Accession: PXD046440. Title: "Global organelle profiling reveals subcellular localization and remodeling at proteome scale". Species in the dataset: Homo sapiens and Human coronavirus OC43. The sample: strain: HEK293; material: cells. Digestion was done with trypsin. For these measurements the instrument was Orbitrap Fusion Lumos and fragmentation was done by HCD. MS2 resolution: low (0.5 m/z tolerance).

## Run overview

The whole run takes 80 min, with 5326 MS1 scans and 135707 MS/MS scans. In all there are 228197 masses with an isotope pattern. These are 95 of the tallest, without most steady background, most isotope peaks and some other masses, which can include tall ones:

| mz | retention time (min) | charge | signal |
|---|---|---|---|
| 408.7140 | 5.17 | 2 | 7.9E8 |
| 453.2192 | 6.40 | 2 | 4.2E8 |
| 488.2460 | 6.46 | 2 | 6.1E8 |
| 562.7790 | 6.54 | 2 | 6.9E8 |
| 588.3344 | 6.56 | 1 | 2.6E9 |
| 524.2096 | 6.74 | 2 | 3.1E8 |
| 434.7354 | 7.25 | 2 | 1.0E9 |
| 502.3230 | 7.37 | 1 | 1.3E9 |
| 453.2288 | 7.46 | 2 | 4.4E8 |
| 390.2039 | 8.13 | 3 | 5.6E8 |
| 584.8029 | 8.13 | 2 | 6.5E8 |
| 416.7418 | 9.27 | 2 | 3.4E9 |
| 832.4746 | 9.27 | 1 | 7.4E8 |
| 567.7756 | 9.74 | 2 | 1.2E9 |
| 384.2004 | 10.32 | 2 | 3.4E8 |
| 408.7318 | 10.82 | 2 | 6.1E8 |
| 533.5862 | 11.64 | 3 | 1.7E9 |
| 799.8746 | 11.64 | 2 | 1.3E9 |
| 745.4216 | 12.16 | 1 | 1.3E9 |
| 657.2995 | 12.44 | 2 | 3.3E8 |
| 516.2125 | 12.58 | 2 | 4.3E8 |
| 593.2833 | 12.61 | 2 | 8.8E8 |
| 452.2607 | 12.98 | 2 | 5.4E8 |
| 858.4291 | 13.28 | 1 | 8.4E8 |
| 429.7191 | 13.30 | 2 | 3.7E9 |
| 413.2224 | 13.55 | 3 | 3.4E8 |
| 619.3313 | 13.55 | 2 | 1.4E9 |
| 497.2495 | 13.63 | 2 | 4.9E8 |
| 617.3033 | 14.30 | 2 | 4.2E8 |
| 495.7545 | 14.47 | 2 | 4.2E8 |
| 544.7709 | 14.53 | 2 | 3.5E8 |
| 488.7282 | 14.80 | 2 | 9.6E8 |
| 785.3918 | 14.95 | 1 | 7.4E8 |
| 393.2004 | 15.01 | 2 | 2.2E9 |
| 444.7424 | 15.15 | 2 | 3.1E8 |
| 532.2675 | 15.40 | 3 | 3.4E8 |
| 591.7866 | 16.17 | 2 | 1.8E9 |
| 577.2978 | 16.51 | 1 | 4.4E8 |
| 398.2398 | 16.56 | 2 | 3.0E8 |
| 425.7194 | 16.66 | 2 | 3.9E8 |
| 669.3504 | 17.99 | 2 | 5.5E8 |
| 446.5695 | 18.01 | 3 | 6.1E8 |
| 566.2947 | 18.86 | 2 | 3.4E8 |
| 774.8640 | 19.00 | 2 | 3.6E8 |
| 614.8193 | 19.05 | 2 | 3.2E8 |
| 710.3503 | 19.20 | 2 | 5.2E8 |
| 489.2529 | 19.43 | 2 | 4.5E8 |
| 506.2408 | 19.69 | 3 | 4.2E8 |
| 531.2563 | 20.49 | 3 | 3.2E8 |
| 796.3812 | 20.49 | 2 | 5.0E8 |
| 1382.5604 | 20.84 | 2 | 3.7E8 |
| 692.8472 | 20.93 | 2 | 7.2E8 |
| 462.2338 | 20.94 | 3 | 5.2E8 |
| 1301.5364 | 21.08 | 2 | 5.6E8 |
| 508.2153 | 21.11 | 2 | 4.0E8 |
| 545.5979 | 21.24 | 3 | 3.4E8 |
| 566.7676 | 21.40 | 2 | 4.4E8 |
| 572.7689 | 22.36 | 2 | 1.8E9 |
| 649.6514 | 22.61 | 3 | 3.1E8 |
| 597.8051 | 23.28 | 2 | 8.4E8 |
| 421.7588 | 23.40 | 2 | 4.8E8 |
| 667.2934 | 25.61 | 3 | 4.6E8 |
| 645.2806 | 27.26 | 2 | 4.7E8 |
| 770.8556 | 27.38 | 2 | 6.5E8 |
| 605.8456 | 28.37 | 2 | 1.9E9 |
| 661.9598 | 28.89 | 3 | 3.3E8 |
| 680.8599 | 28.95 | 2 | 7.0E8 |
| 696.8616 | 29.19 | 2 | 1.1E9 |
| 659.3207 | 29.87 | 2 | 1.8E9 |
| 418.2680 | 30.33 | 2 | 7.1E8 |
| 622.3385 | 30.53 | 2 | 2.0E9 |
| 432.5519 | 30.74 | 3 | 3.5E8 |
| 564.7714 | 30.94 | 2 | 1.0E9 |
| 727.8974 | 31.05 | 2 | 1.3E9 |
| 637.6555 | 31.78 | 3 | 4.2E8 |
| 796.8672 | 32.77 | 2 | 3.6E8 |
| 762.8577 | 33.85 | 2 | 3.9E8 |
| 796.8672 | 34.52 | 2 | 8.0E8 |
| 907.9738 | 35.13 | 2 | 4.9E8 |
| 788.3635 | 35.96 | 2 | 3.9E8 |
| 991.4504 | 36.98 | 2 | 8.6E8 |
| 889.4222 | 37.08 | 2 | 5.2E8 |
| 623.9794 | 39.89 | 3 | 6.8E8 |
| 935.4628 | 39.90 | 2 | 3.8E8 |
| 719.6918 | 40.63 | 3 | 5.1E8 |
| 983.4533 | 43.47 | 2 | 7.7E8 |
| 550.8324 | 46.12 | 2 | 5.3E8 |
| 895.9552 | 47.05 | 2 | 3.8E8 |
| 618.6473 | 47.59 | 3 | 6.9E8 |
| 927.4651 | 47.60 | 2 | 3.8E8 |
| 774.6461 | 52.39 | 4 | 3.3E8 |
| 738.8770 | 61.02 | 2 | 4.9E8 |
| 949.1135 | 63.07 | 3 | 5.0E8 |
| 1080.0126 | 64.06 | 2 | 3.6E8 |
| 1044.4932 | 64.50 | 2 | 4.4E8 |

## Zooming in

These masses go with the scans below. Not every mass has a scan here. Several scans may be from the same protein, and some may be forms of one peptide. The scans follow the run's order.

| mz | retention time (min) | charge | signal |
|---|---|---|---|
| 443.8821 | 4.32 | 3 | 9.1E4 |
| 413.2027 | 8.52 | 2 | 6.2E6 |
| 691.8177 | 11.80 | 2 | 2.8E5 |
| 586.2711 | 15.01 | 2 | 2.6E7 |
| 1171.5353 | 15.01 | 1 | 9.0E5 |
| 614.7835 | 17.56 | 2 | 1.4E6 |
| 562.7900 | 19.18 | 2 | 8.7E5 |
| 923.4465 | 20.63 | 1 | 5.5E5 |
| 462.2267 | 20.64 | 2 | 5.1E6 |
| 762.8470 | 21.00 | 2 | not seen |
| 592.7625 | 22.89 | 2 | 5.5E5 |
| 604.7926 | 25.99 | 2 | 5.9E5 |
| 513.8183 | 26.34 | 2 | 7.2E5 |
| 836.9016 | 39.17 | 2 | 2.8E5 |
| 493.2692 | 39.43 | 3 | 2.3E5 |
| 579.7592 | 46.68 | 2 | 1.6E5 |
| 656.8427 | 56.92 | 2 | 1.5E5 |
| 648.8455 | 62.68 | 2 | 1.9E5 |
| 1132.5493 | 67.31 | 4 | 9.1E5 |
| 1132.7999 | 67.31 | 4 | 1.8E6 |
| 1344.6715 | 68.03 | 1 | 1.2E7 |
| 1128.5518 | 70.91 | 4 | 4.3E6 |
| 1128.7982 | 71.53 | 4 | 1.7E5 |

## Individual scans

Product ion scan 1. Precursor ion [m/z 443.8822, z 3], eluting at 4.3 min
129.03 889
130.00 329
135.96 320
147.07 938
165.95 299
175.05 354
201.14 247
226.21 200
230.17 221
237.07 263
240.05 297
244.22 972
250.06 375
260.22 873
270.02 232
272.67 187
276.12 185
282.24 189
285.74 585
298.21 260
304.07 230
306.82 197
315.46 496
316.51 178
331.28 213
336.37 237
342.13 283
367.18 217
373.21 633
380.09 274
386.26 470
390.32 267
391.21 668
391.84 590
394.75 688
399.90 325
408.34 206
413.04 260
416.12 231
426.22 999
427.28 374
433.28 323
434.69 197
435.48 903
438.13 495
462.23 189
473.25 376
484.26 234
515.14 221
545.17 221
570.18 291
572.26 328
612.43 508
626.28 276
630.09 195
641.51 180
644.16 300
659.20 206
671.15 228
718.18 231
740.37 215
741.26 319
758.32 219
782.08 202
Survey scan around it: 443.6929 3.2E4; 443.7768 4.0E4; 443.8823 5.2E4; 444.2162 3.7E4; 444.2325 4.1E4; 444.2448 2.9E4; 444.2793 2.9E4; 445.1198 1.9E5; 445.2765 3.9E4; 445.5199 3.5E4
Rank 1: DQTADQTPGATPK
Estimated confidence: good, 95%
Protein: Splicing factor 3B subunit 1 (SF3B1, O75533)
Fragment matches: 129.03 [y1-H2O] | 147.07 [y1] | 226.21 [y2-H2O or b2-H2O] | 244.22 [y2] | 285.74 [y6 2+] | 336.37 [y7 2+] | 416.12 [b4 or y4] | 438.13 [prec-H2O 3+] | 473.25 [y5] | 484.26 [b10-H2O 2+ or y10-H2O 2+] | 570.18 [y6] | 659.20 [b6]

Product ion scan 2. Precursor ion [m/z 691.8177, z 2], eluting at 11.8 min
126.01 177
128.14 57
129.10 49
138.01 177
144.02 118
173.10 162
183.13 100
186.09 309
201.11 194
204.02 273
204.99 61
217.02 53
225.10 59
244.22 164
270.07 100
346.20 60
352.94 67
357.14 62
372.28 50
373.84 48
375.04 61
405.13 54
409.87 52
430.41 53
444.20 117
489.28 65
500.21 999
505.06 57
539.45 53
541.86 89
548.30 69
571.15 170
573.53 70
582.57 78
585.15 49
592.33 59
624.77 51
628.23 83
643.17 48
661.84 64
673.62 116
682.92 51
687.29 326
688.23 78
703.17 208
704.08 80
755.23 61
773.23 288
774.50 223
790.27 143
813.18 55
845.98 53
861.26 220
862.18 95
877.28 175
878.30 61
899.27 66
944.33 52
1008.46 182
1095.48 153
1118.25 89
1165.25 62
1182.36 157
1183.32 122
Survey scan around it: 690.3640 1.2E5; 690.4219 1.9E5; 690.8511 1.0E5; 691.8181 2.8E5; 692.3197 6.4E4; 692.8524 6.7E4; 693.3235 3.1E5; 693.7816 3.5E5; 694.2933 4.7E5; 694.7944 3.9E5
Rank 1: VTSSMSSPSM[+15.9949]QPK
Estimated confidence: fair, 75%
Other possibilities: VTSSM[+15.9949]SSPSMQPK - speculative, 20%
Protein: Liprin-alpha-1 (PPFIA1, Q13136)
Fragment matches under the best match: 173.10 [a2] | 183.13 [b2-H2O] | 201.11 [b2] | 244.22 [y2] | 270.07 [b3-H2O] | 357.14 [b4-H2O] | 372.28 [y3] | 375.04 [b4] | 548.30 [y10 2+] | 682.92 [prec-H2O 2+] | 703.17 [y6] | 704.08 [y6 isotope] | 773.23 [y7-NH3] | 790.27 [y7] | 877.28 [y8] | 878.30 [y8 isotope] | 1008.46 [y9] | 1095.48 [y10] | 1182.36 [y11] | 1183.32 [y11 isotope]

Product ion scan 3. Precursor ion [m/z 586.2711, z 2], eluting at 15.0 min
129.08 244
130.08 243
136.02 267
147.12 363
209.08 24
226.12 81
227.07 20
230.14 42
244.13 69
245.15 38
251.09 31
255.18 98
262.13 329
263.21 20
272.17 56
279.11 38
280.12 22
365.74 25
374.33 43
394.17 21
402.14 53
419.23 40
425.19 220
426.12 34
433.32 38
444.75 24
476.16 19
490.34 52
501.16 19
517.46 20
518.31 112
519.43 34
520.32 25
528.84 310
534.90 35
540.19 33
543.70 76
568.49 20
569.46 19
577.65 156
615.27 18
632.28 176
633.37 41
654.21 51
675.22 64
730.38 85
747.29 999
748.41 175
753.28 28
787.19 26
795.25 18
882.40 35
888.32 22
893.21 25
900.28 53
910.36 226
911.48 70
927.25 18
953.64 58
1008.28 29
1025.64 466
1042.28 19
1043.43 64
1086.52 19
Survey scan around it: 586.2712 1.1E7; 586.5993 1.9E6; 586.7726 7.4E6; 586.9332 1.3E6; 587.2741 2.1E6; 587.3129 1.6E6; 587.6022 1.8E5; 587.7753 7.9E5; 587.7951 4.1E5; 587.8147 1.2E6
Rank 1: DRFVNDYDK
Estimated confidence: firm, 99%
Protein: Reticulocalbin-2 (RCN2, Q14257)
Fragment matches: 129.08 [y1-H2O] | 136.02 [imm(Y)] | 147.12 [y1] | 255.18 [b2-NH3] | 262.13 [y2] | 272.17 [b2] | 402.14 [b3-NH3] | 419.23 [b3] | 425.19 [y3] | 426.12 [y3 isotope] | 490.34 [a4] | 518.31 [b4] | 519.43 [b4 isotope] | 528.84 [y8 2+] | 540.19 [y4] | 615.27 [b5-NH3] | 632.28 [b5] | 633.37 [b5 isotope] | 654.21 [y5] | 730.38 [b6-NH3] | 747.29 [b6] | 748.41 [b6 isotope] | 753.28 [y6] | 910.36 [b7] | 911.48 [b7 isotope]

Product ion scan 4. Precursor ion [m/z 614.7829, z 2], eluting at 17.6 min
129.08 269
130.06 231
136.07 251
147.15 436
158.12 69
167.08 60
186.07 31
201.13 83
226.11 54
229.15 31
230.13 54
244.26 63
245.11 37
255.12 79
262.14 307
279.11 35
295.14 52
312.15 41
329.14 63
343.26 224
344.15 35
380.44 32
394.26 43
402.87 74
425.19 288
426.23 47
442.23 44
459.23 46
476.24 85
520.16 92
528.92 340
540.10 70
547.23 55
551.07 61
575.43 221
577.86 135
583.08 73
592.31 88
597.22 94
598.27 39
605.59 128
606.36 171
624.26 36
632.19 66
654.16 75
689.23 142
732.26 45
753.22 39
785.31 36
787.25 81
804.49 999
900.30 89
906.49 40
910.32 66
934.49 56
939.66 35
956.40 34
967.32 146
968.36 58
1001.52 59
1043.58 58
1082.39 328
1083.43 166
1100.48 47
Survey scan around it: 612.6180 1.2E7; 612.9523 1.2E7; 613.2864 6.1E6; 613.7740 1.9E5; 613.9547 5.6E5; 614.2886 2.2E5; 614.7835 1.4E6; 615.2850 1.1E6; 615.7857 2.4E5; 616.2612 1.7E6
Against scan 3, the neutral mass is about 57.02 Da heavier. The peaks in common include that scan's y1, y2, y3, y4, y5, y6 and y8 2+. Moved by the same mass: that scan's b2 to 329.14, b3 to 476.24, b4 to 575.43, b5 to 689.23, b6 to 804.49.
Rank 1: [+57.0215]-DRFVNDYDK
Estimated confidence: fair, 75%
Other possibilities: D[+57.0215]RFVNDYDK - speculative, 15%
Protein: Reticulocalbin-2 (RCN2, Q14257)
Fragment matches under the best match: 129.08 [y1-H2O] | 136.07 [imm(Y)] | 147.15 [y1] | 244.26 [y2-H2O] | 262.14 [y2] | 312.15 [b2-NH3] | 329.14 [b2] | 425.19 [y3] | 426.23 [y3 isotope] | 459.23 [b3-NH3] | 476.24 [b3] | 528.92 [y8 2+] | 540.10 [y4] | 575.43 [b4] | 605.59 [prec-H2O 2+] | 654.16 [y5] | 689.23 [b5] | 753.22 [y6] | 787.25 [b6-NH3] | 804.49 [b6] | 900.30 [y7] | 967.32 [b7] | 968.36 [b7 isotope] | 1082.39 [b8] | 1083.43 [b8 isotope]

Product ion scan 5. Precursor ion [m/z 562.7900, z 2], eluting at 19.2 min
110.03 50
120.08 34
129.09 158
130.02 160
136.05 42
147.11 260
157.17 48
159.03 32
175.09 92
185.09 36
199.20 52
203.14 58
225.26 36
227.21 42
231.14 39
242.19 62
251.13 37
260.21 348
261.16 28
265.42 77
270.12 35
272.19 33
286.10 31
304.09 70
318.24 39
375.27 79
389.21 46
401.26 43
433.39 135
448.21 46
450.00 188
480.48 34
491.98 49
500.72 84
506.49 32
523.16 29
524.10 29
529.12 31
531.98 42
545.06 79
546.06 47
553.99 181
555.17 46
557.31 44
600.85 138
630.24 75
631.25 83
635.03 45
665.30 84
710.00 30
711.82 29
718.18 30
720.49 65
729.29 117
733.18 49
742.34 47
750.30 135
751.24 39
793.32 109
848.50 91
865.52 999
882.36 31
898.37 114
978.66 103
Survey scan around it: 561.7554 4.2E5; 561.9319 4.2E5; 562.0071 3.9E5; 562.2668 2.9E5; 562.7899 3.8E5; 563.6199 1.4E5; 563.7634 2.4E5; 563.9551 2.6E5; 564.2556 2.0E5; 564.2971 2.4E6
Rank 1: KMVM[+15.9949]ETIEK
Estimated confidence: speculative, 35%
Other possibilities: HLAQASQELQ - speculative, 35%
Protein: Splicing factor 3B subunit 1 (SF3B1, O75533), if the peptide is right
Fragment matches under the best match: 129.09 [y1-H2O] | 130.02 [y1-NH3] | 147.11 [y1] | 242.19 [b2-H2O] | 260.21 [b2] | 389.21 [y3] | 433.39 [y7 2+] | 506.49 [b4] | 553.99 [prec-H2O 2+] | 848.50 [y7-NH3] | 865.52 [y7] | 978.66 [b8]

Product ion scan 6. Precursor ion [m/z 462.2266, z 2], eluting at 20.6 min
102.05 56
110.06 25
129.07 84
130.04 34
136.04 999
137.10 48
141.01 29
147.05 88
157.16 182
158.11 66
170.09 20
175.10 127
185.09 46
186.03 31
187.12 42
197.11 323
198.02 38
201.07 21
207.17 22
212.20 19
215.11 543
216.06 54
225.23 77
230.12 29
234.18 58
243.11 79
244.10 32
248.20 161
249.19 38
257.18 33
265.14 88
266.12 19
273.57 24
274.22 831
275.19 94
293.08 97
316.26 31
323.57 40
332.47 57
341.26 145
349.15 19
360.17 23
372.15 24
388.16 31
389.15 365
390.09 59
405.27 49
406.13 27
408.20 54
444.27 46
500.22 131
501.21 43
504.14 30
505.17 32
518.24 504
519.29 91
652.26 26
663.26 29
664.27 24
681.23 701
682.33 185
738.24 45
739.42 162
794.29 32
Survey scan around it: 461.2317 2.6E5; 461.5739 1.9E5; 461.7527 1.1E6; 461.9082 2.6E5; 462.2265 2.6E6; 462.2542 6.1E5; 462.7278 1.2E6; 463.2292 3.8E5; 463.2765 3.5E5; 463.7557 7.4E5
Rank 1: ELYEDVR
Estimated confidence: good, 90%
Other possibilities: QNYLEEK - speculative, 5%
Fragment matches under the best match: 102.05 [a1] | 136.04 [imm(Y)] | 157.16 [y1-H2O] | 175.10 [y1] | 215.11 [a2] | 243.11 [b2] | 257.18 [y2-NH3] | 274.22 [y2] | 341.26 [y5 2+] | 372.15 [y3-NH3] | 388.16 [b3-H2O] | 389.15 [y3] | 390.09 [y3 isotope] | 500.22 [y4-H2O] | 518.24 [y4] | 519.29 [y4 isotope] | 663.26 [y5-H2O] | 681.23 [y5] | 682.33 [y5 isotope]

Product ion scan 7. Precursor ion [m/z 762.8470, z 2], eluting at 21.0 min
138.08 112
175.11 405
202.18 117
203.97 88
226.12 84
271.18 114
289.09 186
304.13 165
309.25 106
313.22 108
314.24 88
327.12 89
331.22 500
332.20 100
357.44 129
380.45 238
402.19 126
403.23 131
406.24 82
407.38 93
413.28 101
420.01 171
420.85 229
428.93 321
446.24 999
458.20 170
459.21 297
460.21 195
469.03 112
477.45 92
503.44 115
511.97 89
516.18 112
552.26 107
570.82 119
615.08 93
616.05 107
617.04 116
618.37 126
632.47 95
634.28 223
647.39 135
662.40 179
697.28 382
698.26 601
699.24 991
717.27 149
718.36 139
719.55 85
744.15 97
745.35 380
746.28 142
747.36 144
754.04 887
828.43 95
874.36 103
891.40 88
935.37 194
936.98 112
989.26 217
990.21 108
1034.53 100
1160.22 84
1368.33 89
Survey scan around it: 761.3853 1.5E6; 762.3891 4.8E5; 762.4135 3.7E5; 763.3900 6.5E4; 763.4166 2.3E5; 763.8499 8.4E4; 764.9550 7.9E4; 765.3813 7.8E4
Rank 1: SNSMVDVC[+57.0215]SVDRR
Estimated confidence: firm, 99%
Protein: Guanine nucleotide-binding protein-like 3-like protein (GNL3L, Q9NVN8)
Fragment matches: 175.11 [y1] | 202.18 [b2] | 271.18 [b3-H2O] | 289.09 [b3] | 313.22 [y2-H2O] | 331.22 [y2] | 402.19 [b4-H2O] | 420.01 [b4] | 446.24 [y3] | 632.47 [y5] | 634.28 [b6] | 662.40 [y11 2+] | 754.04 [prec-H2O 2+] | 874.36 [y7-NH3] | 891.40 [y7]

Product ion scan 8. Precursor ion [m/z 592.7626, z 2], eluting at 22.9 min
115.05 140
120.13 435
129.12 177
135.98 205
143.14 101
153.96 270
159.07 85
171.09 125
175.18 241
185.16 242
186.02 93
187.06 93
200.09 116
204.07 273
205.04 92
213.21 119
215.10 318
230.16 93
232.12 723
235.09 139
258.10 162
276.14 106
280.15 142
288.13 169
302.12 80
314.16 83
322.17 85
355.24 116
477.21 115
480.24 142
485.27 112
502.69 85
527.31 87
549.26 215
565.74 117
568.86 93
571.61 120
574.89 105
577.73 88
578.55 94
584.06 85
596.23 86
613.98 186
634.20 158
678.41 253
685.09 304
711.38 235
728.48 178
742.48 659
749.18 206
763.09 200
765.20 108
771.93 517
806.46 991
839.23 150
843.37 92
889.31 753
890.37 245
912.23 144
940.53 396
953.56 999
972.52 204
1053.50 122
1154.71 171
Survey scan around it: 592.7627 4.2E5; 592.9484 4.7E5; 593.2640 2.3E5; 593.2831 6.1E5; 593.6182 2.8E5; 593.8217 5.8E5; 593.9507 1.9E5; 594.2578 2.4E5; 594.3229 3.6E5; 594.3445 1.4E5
Rank 1: AC[+57.0215]FGAENLM[+15.9949]R
Estimated confidence: firm, 99%
Protein: Guanine nucleotide-binding protein-like 3-like protein (GNL3L, Q9NVN8)
Fragment matches: 120.13 [imm(F)] | 175.18 [y1] | 204.07 [a2] | 232.12 [b2] | 322.17 [y2] | 549.26 [y4] | 584.06 [prec-H2O 2+] | 678.41 [y5] | 806.46 [y7] | 953.56 [y8]

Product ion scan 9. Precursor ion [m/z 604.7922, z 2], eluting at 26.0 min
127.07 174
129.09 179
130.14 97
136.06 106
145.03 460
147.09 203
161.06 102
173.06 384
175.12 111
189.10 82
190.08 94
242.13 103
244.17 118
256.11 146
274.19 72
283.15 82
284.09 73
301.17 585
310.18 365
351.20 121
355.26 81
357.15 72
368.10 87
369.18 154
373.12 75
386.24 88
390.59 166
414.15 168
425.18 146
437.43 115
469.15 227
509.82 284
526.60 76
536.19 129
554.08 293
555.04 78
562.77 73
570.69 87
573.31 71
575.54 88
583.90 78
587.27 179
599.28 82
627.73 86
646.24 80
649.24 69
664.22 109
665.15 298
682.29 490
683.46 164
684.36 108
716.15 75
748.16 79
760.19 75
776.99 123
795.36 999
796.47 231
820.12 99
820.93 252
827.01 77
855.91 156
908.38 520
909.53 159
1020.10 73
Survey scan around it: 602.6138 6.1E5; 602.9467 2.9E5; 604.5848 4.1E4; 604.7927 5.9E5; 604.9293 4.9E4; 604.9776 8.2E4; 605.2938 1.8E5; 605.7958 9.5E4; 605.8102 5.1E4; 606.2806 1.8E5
Rank 1: GDQLLQEDYK
Estimated confidence: firm, 99%
Protein: Flap endonuclease GEN homolog 1 (GEN1, Q17RS7)
Fragment matches: 129.09 [y1-H2O] | 136.06 [imm(Y)] | 145.03 [a2] | 147.09 [y1] | 173.06 [b2] | 283.15 [b3-H2O] | 301.17 [b3] | 310.18 [y2] | 386.24 [a4] | 414.15 [b4] | 425.18 [y3] | 536.19 [y4-H2O] | 554.08 [y4] | 555.04 [y4 isotope] | 682.29 [y5] | 683.46 [y5 isotope] | 795.36 [y6] | 796.47 [y6 isotope] | 908.38 [y7] | 909.53 [y7 isotope]

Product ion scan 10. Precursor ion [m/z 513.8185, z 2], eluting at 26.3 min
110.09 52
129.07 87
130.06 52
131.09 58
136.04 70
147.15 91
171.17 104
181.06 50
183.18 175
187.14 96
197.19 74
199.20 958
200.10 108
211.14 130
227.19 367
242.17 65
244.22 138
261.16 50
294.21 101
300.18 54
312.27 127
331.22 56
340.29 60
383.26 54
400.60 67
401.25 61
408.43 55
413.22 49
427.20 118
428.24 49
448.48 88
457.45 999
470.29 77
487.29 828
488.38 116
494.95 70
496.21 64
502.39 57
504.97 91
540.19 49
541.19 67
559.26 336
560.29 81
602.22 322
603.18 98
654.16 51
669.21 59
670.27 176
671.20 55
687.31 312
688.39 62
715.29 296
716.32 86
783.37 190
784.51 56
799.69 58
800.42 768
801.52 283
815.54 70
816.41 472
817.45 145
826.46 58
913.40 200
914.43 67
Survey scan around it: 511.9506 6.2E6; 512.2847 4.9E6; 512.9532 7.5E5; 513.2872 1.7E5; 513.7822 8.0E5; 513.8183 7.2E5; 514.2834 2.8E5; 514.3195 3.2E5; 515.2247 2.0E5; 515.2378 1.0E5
Rank 1: LILQGNQIK
Estimated confidence: firm, 99%
Protein: Leucine-rich repeats and immunoglobulin-like domains protein 2 (LRIG2, O94898)
Fragment matches: 129.07 [y1-H2O] | 147.15 [y1] | 199.20 [a2] | 227.19 [b2] | 242.17 [y2-H2O] | 312.27 [a3] | 340.29 [b3] | 457.45 [y8 2+] | 502.39 [y4] | 504.97 [prec-H2O 2+] | 559.26 [y5] | 560.29 [y5 isotope] | 670.27 [y6-NH3] | 671.20 [y6-NH3 isotope] | 687.31 [y6] | 688.39 [y6 isotope] | 783.37 [y7-NH3] | 784.51 [y7-NH3 isotope] | 800.42 [y7] | 801.52 [y7 isotope] | 913.40 [y8] | 914.43 [y8 isotope]

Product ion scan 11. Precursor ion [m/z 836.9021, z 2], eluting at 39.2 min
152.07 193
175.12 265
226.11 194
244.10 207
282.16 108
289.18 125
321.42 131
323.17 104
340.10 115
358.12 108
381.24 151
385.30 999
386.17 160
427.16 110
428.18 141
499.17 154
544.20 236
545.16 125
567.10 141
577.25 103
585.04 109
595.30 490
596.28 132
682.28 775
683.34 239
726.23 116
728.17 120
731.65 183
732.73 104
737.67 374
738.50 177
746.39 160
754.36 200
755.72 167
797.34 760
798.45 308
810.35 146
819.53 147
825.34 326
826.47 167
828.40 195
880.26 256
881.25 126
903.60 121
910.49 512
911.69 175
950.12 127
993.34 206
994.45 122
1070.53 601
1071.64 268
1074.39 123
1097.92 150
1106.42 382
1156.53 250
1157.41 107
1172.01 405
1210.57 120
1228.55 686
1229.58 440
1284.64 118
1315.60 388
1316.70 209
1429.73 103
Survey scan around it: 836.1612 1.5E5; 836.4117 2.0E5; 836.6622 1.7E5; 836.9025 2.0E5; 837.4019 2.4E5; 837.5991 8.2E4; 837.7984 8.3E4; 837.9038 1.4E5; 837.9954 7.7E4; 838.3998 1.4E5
Rank 1: ENNSGTC[+57.0215]LDSPLPLR
Estimated confidence: firm, 99%
Protein: Flap endonuclease GEN homolog 1 (GEN1, Q17RS7)
Fragment matches: 175.12 [y1] | 226.11 [b2-H2O] | 244.10 [b2] | 340.10 [b3-H2O] | 358.12 [b3] | 385.30 [y3] | 386.17 [y3 isotope] | 427.16 [b4-H2O] | 428.18 [b4-NH3] | 577.25 [y5-H2O or y10-H2O 2+] | 595.30 [y5] | 596.28 [y5 isotope] | 682.28 [y6] | 683.34 [y6 isotope] | 797.34 [y7] | 798.45 [y7 isotope] | 910.49 [y8] | 1070.53 [y9] | 1071.64 [y9 isotope] | 1210.57 [y11-H2O] | 1228.55 [y11] | 1229.58 [y11 isotope] | 1315.60 [y12] | 1316.70 [y12 isotope] | 1429.73 [y13]

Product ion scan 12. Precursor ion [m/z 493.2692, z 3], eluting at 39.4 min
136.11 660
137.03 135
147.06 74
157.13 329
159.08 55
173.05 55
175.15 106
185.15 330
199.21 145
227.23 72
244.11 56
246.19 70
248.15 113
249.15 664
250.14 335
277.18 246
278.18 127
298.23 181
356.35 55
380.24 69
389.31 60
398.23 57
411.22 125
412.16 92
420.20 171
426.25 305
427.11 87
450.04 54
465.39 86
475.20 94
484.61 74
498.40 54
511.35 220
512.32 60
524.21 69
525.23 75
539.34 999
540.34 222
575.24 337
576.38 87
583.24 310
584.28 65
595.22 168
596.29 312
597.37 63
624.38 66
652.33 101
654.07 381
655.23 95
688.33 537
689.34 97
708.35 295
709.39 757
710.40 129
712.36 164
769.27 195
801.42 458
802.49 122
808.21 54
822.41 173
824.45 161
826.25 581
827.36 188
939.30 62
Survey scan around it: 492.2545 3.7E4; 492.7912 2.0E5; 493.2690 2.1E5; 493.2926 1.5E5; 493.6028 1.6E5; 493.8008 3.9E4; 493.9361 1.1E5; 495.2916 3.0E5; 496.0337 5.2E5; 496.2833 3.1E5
Rank 1: RGVLLLGDAYNMR
Estimated confidence: firm, 99%
Protein: Squalene monooxygenase (SQLE, Q14534)
Fragment matches: 136.11 [imm(Y)] | 157.13 [b3 2+ or y1-H2O] | 175.15 [y1] | 398.23 [a4] | 420.20 [y3] | 426.25 [b4] | 427.11 [b4 isotope] | 511.35 [a5] | 539.34 [b5] | 540.34 [b5 isotope] | 583.24 [y4] | 584.28 [y4 isotope] | 652.33 [b12 2+ or b6] | 654.07 [y5] | 655.23 [y5 isotope] | 709.39 [b7] | 710.40 [b7 isotope] | 769.27 [y6] | 824.45 [b8] | 826.25 [y7] | 827.36 [y7 isotope] | 939.30 [y8]

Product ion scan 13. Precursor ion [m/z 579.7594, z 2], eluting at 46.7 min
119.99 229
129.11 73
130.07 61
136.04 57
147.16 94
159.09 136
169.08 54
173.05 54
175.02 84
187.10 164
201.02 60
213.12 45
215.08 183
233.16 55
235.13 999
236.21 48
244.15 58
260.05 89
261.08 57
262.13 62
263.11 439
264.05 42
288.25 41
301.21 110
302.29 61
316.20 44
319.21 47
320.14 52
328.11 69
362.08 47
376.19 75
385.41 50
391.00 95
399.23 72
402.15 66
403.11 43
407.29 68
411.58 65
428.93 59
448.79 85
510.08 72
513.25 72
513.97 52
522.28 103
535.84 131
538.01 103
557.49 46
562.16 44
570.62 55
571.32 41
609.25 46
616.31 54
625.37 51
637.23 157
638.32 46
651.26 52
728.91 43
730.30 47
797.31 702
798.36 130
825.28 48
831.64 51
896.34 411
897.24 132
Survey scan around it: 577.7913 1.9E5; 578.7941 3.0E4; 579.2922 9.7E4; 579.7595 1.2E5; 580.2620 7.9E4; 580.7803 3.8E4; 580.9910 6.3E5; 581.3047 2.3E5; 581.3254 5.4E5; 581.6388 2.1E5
Rank 1: DFVC[+57.0215]DDFLK
Estimated confidence: firm, 99%
Protein: Leucine-rich repeats and immunoglobulin-like domains protein 2 (LRIG2, O94898)
Fragment matches: 119.99 [imm(F)] | 129.11 [y1-H2O] | 147.16 [y1] | 235.13 [a2] | 260.05 [y2] | 263.11 [b2] | 362.08 [b3] | 407.29 [y3] | 448.79 [y7 2+] | 522.28 [y4 or b4] | 637.23 [b5 or y5] | 797.31 [y6] | 798.36 [y6 isotope] | 896.34 [y7] | 897.24 [y7 isotope]

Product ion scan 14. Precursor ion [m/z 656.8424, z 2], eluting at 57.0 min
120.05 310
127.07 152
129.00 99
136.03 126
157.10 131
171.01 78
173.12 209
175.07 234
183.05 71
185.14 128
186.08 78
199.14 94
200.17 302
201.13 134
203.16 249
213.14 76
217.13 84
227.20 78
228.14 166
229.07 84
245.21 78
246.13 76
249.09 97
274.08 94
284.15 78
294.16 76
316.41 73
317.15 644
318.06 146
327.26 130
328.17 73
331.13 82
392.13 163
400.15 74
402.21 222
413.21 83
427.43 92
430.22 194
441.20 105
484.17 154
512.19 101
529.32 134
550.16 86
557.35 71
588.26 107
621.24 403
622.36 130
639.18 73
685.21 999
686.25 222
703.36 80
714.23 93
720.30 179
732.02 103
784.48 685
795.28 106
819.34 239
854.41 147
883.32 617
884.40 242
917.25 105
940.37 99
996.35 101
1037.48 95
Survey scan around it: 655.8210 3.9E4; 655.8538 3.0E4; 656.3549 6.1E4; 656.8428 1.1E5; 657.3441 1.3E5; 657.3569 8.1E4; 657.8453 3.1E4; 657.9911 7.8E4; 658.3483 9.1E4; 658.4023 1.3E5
Rank 1: AMNIVVPFM[+15.9949]FK
Estimated confidence: firm, 99%
Protein: Iron-sulfur clusters transporter ABCB7, mitochondrial (ABCB7, O75027)
Fragment matches: 120.05 [imm(F)] | 175.07 [a2] | 185.14 [b2-H2O] | 203.16 [b2] | 294.16 [y2] | 317.15 [b3] | 402.21 [a4] | 413.21 [b4-NH3] | 430.22 [b4] | 441.20 [y3] | 512.19 [b5-NH3] | 529.32 [b5] | 588.26 [y4] | 621.24 [y10 2+] | 685.21 [y5] | 686.25 [y5 isotope] | 784.48 [y6] | 854.41 [b8-H2O] | 883.32 [y7] | 884.40 [y7 isotope] | 996.35 [y8]

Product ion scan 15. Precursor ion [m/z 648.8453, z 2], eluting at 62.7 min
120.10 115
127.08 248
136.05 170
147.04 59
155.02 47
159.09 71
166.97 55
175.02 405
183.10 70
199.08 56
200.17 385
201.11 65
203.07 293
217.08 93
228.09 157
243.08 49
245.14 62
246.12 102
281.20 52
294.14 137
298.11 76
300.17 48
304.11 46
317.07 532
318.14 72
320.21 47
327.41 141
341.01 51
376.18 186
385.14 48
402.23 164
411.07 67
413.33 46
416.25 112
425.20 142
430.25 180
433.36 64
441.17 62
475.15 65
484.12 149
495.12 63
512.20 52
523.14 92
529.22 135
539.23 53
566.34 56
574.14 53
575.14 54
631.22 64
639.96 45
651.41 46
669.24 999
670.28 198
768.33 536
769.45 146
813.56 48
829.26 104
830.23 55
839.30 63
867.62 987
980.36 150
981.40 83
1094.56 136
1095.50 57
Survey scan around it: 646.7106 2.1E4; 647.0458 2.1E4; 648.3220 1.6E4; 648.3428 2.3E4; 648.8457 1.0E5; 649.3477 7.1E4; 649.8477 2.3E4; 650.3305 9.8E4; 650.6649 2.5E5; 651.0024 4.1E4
Relative to scan 14, the neutral mass is about 15.99 Da lighter. Shared peaks include scan 14's b2, b3, b4, b5 and y2. Shifted by that mass: that scan's y3 to 425.20, y5 to 669.24, y6 to 768.33, y7 to 867.62.
Rank 1: AMNIVVPFMFK
Estimated confidence: firm, 99%
Protein: Iron-sulfur clusters transporter ABCB7, mitochondrial (ABCB7, O75027)
Fragment matches: 120.10 [imm(F)] | 147.04 [y1] | 175.02 [a2] | 203.07 [b2] | 294.14 [y2] | 300.17 [b3-NH3] | 317.07 [b3] | 402.23 [a4] | 425.20 [y3] | 430.25 [b4] | 512.20 [b5-NH3] | 529.22 [b5] | 639.96 [prec-H2O 2+] | 669.24 [y5] | 670.28 [y5 isotope] | 768.33 [y6] | 769.45 [y6 isotope] | 867.62 [y7] | 1094.56 [y9] | 1095.50 [y9 isotope]

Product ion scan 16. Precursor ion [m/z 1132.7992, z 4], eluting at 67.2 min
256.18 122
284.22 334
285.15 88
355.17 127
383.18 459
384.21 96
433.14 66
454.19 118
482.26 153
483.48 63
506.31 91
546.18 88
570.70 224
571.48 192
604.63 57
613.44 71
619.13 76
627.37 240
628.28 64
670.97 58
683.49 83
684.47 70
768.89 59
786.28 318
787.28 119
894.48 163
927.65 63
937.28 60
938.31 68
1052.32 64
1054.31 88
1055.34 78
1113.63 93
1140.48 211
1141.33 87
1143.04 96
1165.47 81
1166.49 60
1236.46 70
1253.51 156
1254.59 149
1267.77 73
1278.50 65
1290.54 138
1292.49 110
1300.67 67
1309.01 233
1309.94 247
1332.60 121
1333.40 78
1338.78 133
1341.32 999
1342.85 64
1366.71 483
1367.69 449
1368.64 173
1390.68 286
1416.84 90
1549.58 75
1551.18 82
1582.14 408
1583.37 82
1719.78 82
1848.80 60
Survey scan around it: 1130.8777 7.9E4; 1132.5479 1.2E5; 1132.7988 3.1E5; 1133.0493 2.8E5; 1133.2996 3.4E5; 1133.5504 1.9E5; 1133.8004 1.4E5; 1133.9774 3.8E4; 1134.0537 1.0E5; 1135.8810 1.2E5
Rank 1: DNDGRLDPQELLPWVVPNNQGIAQEEALHLIDEM[+15.9949]DLNGDK isolated at M+1
Estimated confidence: speculative, 35%
Other possibilities: DNDGRLDPQELLPWVVPN[+0.9840]NQGIAQEEALHLIDEM[+15.9949]DLNGDK - speculative, 20%; DNDGRLDPQELLPWVVPNN[+0.9840]QGIAQEEALHLIDEM[+15.9949]DLNGDK - speculative, 20%; DNDGRLDPQELLPWVVPNNQ[+0.9840]GIAQEEALHLIDEM[+15.9949]DLNGDK - speculative, 10%
Protein: Reticulocalbin-2 (RCN2, Q14257)
Fragment matches under the best match: 433.14 [y4] | 506.31 [b9 2+] | 546.18 [y5] | 570.70 [b10 2+] | 627.37 [b11 2+] | 786.28 [b7] | 787.28 [b7 isotope] | 894.48 [y24 3+] | 937.28 [y8] | 1052.32 [y9] | 1140.48 [b10] | 1141.33 [b10 isotope] | 1165.47 [y10] | 1166.49 [y10 isotope] | 1253.51 [b11] | 1254.59 [b11 isotope] | 1278.50 [y11] | 1292.49 [y23 2+] | 1366.71 [b12] | 1367.69 [b12 isotope]

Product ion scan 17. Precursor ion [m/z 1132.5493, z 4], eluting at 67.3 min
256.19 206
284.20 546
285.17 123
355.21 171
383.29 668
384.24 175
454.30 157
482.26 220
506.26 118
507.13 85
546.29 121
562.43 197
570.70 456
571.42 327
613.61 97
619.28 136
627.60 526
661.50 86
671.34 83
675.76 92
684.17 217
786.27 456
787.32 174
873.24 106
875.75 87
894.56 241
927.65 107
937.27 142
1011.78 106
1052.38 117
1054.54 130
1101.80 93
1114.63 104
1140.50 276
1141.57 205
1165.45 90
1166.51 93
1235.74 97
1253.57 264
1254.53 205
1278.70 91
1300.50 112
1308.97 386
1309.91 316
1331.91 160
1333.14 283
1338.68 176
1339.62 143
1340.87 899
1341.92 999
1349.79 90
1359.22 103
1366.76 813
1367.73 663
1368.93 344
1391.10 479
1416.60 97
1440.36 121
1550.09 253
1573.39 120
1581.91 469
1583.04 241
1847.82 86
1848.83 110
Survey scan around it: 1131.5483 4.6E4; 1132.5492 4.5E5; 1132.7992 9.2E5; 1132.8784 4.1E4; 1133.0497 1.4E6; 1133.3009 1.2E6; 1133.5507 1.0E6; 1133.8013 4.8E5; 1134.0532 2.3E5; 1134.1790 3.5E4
Rank 1: DNDGRLDPQELLPWVVPNNQGIAQEEALHLIDEM[+15.9949]DLNGDK
Estimated confidence: good, 90%
Protein: Reticulocalbin-2 (RCN2, Q14257)
Fragment matches: 506.26 [b9 2+] | 546.29 [y5] | 570.70 [b10 2+] | 627.60 [b11 2+] | 661.50 [y6] | 671.34 [b6] | 684.17 [b12 2+] | 786.27 [b7] | 787.32 [b7 isotope] | 937.27 [y8] | 1052.38 [y9] | 1054.54 [y28 3+] | 1140.50 [b10] | 1141.57 [b10 isotope] | 1165.45 [y10] | 1253.57 [b11] | 1254.53 [b11 isotope] | 1278.70 [y11] | 1338.68 [a12] | 1340.87 [y24 2+] | 1366.76 [b12] | 1367.73 [b12 isotope] | 1391.10 [b25-H2O 2+] | 1847.82 [b16] | 1848.83 [b16 isotope]

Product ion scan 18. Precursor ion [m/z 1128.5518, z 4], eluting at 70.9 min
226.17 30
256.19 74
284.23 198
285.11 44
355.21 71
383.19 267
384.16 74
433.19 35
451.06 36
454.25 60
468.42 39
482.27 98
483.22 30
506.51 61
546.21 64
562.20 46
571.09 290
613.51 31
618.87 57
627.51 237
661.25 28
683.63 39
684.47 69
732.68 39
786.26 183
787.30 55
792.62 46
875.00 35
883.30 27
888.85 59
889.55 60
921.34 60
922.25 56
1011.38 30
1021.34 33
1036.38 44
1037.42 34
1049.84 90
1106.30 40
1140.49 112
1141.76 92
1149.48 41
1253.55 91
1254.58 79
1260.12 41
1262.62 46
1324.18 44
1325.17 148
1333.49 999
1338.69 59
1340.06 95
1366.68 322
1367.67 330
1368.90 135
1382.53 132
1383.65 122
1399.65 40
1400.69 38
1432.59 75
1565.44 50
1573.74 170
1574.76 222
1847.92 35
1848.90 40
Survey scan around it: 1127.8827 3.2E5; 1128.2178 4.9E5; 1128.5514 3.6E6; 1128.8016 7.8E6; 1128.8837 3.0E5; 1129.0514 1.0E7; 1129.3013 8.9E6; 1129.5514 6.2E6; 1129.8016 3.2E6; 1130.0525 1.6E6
Compared with scan 17, the neutral mass is about 15.99 Da lighter. Shared peaks include scan 17's b10, b10 2+, b11, b11 2+, b12, b16, y5 and y6. Moved by the same mass: that scan's y8 to 921.34, y9 to 1036.38, y10 to 1149.48, y11 to 1262.62.
Rank 1: DNDGRLDPQELLPWVVPNNQGIAQEEALHLIDEMDLNGDK
Estimated confidence: firm, 99%
Protein: Reticulocalbin-2 (RCN2, Q14257)
Fragment matches: 433.19 [y4] | 506.51 [b9 2+] | 546.21 [y5] | 571.09 [b10 2+] | 627.51 [b11 2+] | 661.25 [y6] | 786.26 [b7] | 787.30 [b7 isotope] | 875.00 [b15 2+] | 883.30 [b8] | 921.34 [y8] | 1011.38 [b9] | 1036.38 [y9] | 1037.42 [y9 isotope] | 1106.30 [y20 2+] | 1140.49 [b10] | 1149.48 [y10] | 1253.55 [b11] | 1254.58 [b11 isotope] | 1262.62 [y11] | 1338.69 [a12] | 1366.68 [b12] | 1367.67 [b12 isotope] | 1382.53 [y25 2+ or y12-NH3] | 1399.65 [y12] | 1400.69 [y12 isotope] | 1573.74 [y28 2+] | 1847.92 [b16] | 1848.90 [b16 isotope]

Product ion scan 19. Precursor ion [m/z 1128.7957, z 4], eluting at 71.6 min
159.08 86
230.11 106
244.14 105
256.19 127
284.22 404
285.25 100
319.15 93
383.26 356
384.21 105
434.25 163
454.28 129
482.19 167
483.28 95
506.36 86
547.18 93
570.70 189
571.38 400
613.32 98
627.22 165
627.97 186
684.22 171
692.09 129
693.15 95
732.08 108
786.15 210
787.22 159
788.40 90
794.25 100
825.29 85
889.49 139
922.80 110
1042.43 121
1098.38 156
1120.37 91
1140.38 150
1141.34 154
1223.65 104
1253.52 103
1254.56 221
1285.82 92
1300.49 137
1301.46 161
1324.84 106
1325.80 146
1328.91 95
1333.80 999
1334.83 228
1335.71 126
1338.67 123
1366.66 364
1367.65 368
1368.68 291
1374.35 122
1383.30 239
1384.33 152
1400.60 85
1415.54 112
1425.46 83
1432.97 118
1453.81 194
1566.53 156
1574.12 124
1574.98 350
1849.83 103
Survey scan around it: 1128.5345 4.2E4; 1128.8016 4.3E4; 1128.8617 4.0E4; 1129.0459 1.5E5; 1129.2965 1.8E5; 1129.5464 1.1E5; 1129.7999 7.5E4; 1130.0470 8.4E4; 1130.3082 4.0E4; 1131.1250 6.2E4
Against scan 18, the neutral mass is about 0.98 Da heavier. Shared peaks include scan 18's b7, b9 2+, b10, b10 2+, b11, b11 2+, b12 and y28 2+.
Rank 1: DNDGRLDPQELLPWVVPNNQGIAQEEALHLIDEMDLN[+0.9840]GDK
Estimated confidence: good, 90%
Protein: Reticulocalbin-2 (RCN2, Q14257)
Fragment matches: 159.08 [imm(W)] | 230.11 [b2] | 244.14 [y2-H2O] | 319.15 [y3] | 434.25 [y4] | 506.36 [b9 2+] | 547.18 [y5] | 570.70 [b10 2+] | 627.22 [b11 2+] | 684.22 [b12 2+] | 786.15 [b7] | 825.29 [b14 2+] | 1140.38 [b10] | 1253.52 [b11] | 1338.67 [a12] | 1366.66 [b12] | 1367.65 [b12 isotope] | 1400.60 [y12] | 1574.12 [y28 2+]

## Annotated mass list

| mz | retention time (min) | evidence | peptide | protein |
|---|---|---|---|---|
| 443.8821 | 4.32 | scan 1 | DQTADQTPGATPK | SF3B1 |
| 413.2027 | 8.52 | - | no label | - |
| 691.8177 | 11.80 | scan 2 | VTSSMSSPSM[+15.9949]QPK (site uncertain) | PPFIA1 |
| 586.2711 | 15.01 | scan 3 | DRFVNDYDK | RCN2 |
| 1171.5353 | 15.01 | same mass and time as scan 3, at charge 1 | DRFVNDYDK | RCN2 |
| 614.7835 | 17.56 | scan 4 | [+57.0215]-DRFVNDYDK (site uncertain) | RCN2 |
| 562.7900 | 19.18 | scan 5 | KMVM[+15.9949]ETIEK (only a guess) | SF3B1, if the peptide is right |
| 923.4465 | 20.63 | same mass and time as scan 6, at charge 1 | ELYEDVR | - |
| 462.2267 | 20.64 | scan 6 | ELYEDVR | - |
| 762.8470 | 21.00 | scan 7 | SNSMVDVC[+57.0215]SVDRR | GNL3L |
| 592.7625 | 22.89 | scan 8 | AC[+57.0215]FGAENLM[+15.9949]R | GNL3L |
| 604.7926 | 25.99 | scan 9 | GDQLLQEDYK | GEN1 |
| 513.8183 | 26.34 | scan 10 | LILQGNQIK | LRIG2 |
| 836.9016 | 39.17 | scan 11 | ENNSGTC[+57.0215]LDSPLPLR | GEN1 |
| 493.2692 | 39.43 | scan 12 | RGVLLLGDAYNMR | SQLE |
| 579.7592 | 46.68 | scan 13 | DFVC[+57.0215]DDFLK | LRIG2 |
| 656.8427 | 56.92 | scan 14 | AMNIVVPFM[+15.9949]FK | ABCB7 |
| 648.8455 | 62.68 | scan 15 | AMNIVVPFMFK | ABCB7 |
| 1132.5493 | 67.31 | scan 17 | DNDGRLDPQELLPWVVPNNQGIAQEEALHLIDEM[+15.9949]DLNGDK | RCN2 |
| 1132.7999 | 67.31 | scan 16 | DNDGRLDPQELLPWVVPNNQGIAQEEALHLIDEM[+15.9949]DLNGDK isolated at M+1 (modification uncertain) | RCN2 |
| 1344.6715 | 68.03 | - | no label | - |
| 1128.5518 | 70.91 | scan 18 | DNDGRLDPQELLPWVVPNNQGIAQEEALHLIDEMDLNGDK | RCN2 |
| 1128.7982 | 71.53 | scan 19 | DNDGRLDPQELLPWVVPNNQGIAQEEALHLIDEMDLN[+0.9840]GDK | RCN2 |

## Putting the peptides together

- Scans 3, 4, 16, 17, 18 and 19: 2 peptides of Reticulocalbin-2 (RCN2, Q14257). These scans cover residues 233-281 of its 317 residues.
- Scans 7 and 8: 2 peptides of Guanine nucleotide-binding protein-like 3-like protein (GNL3L, Q9NVN8). These scans cover residues 229-238 and 511-523 of its 582 residues.
- Scans 9 and 11: 2 peptides of Flap endonuclease GEN homolog 1 (GEN1, Q17RS7). These scans cover residues 740-749 and 884-898 of its 908 residues.
- Scans 10 and 13: 2 peptides of Leucine-rich repeats and immunoglobulin-like domains protein 2 (LRIG2, O94898). These scans cover residues 391-399 and 489-497 of its 1065 residues.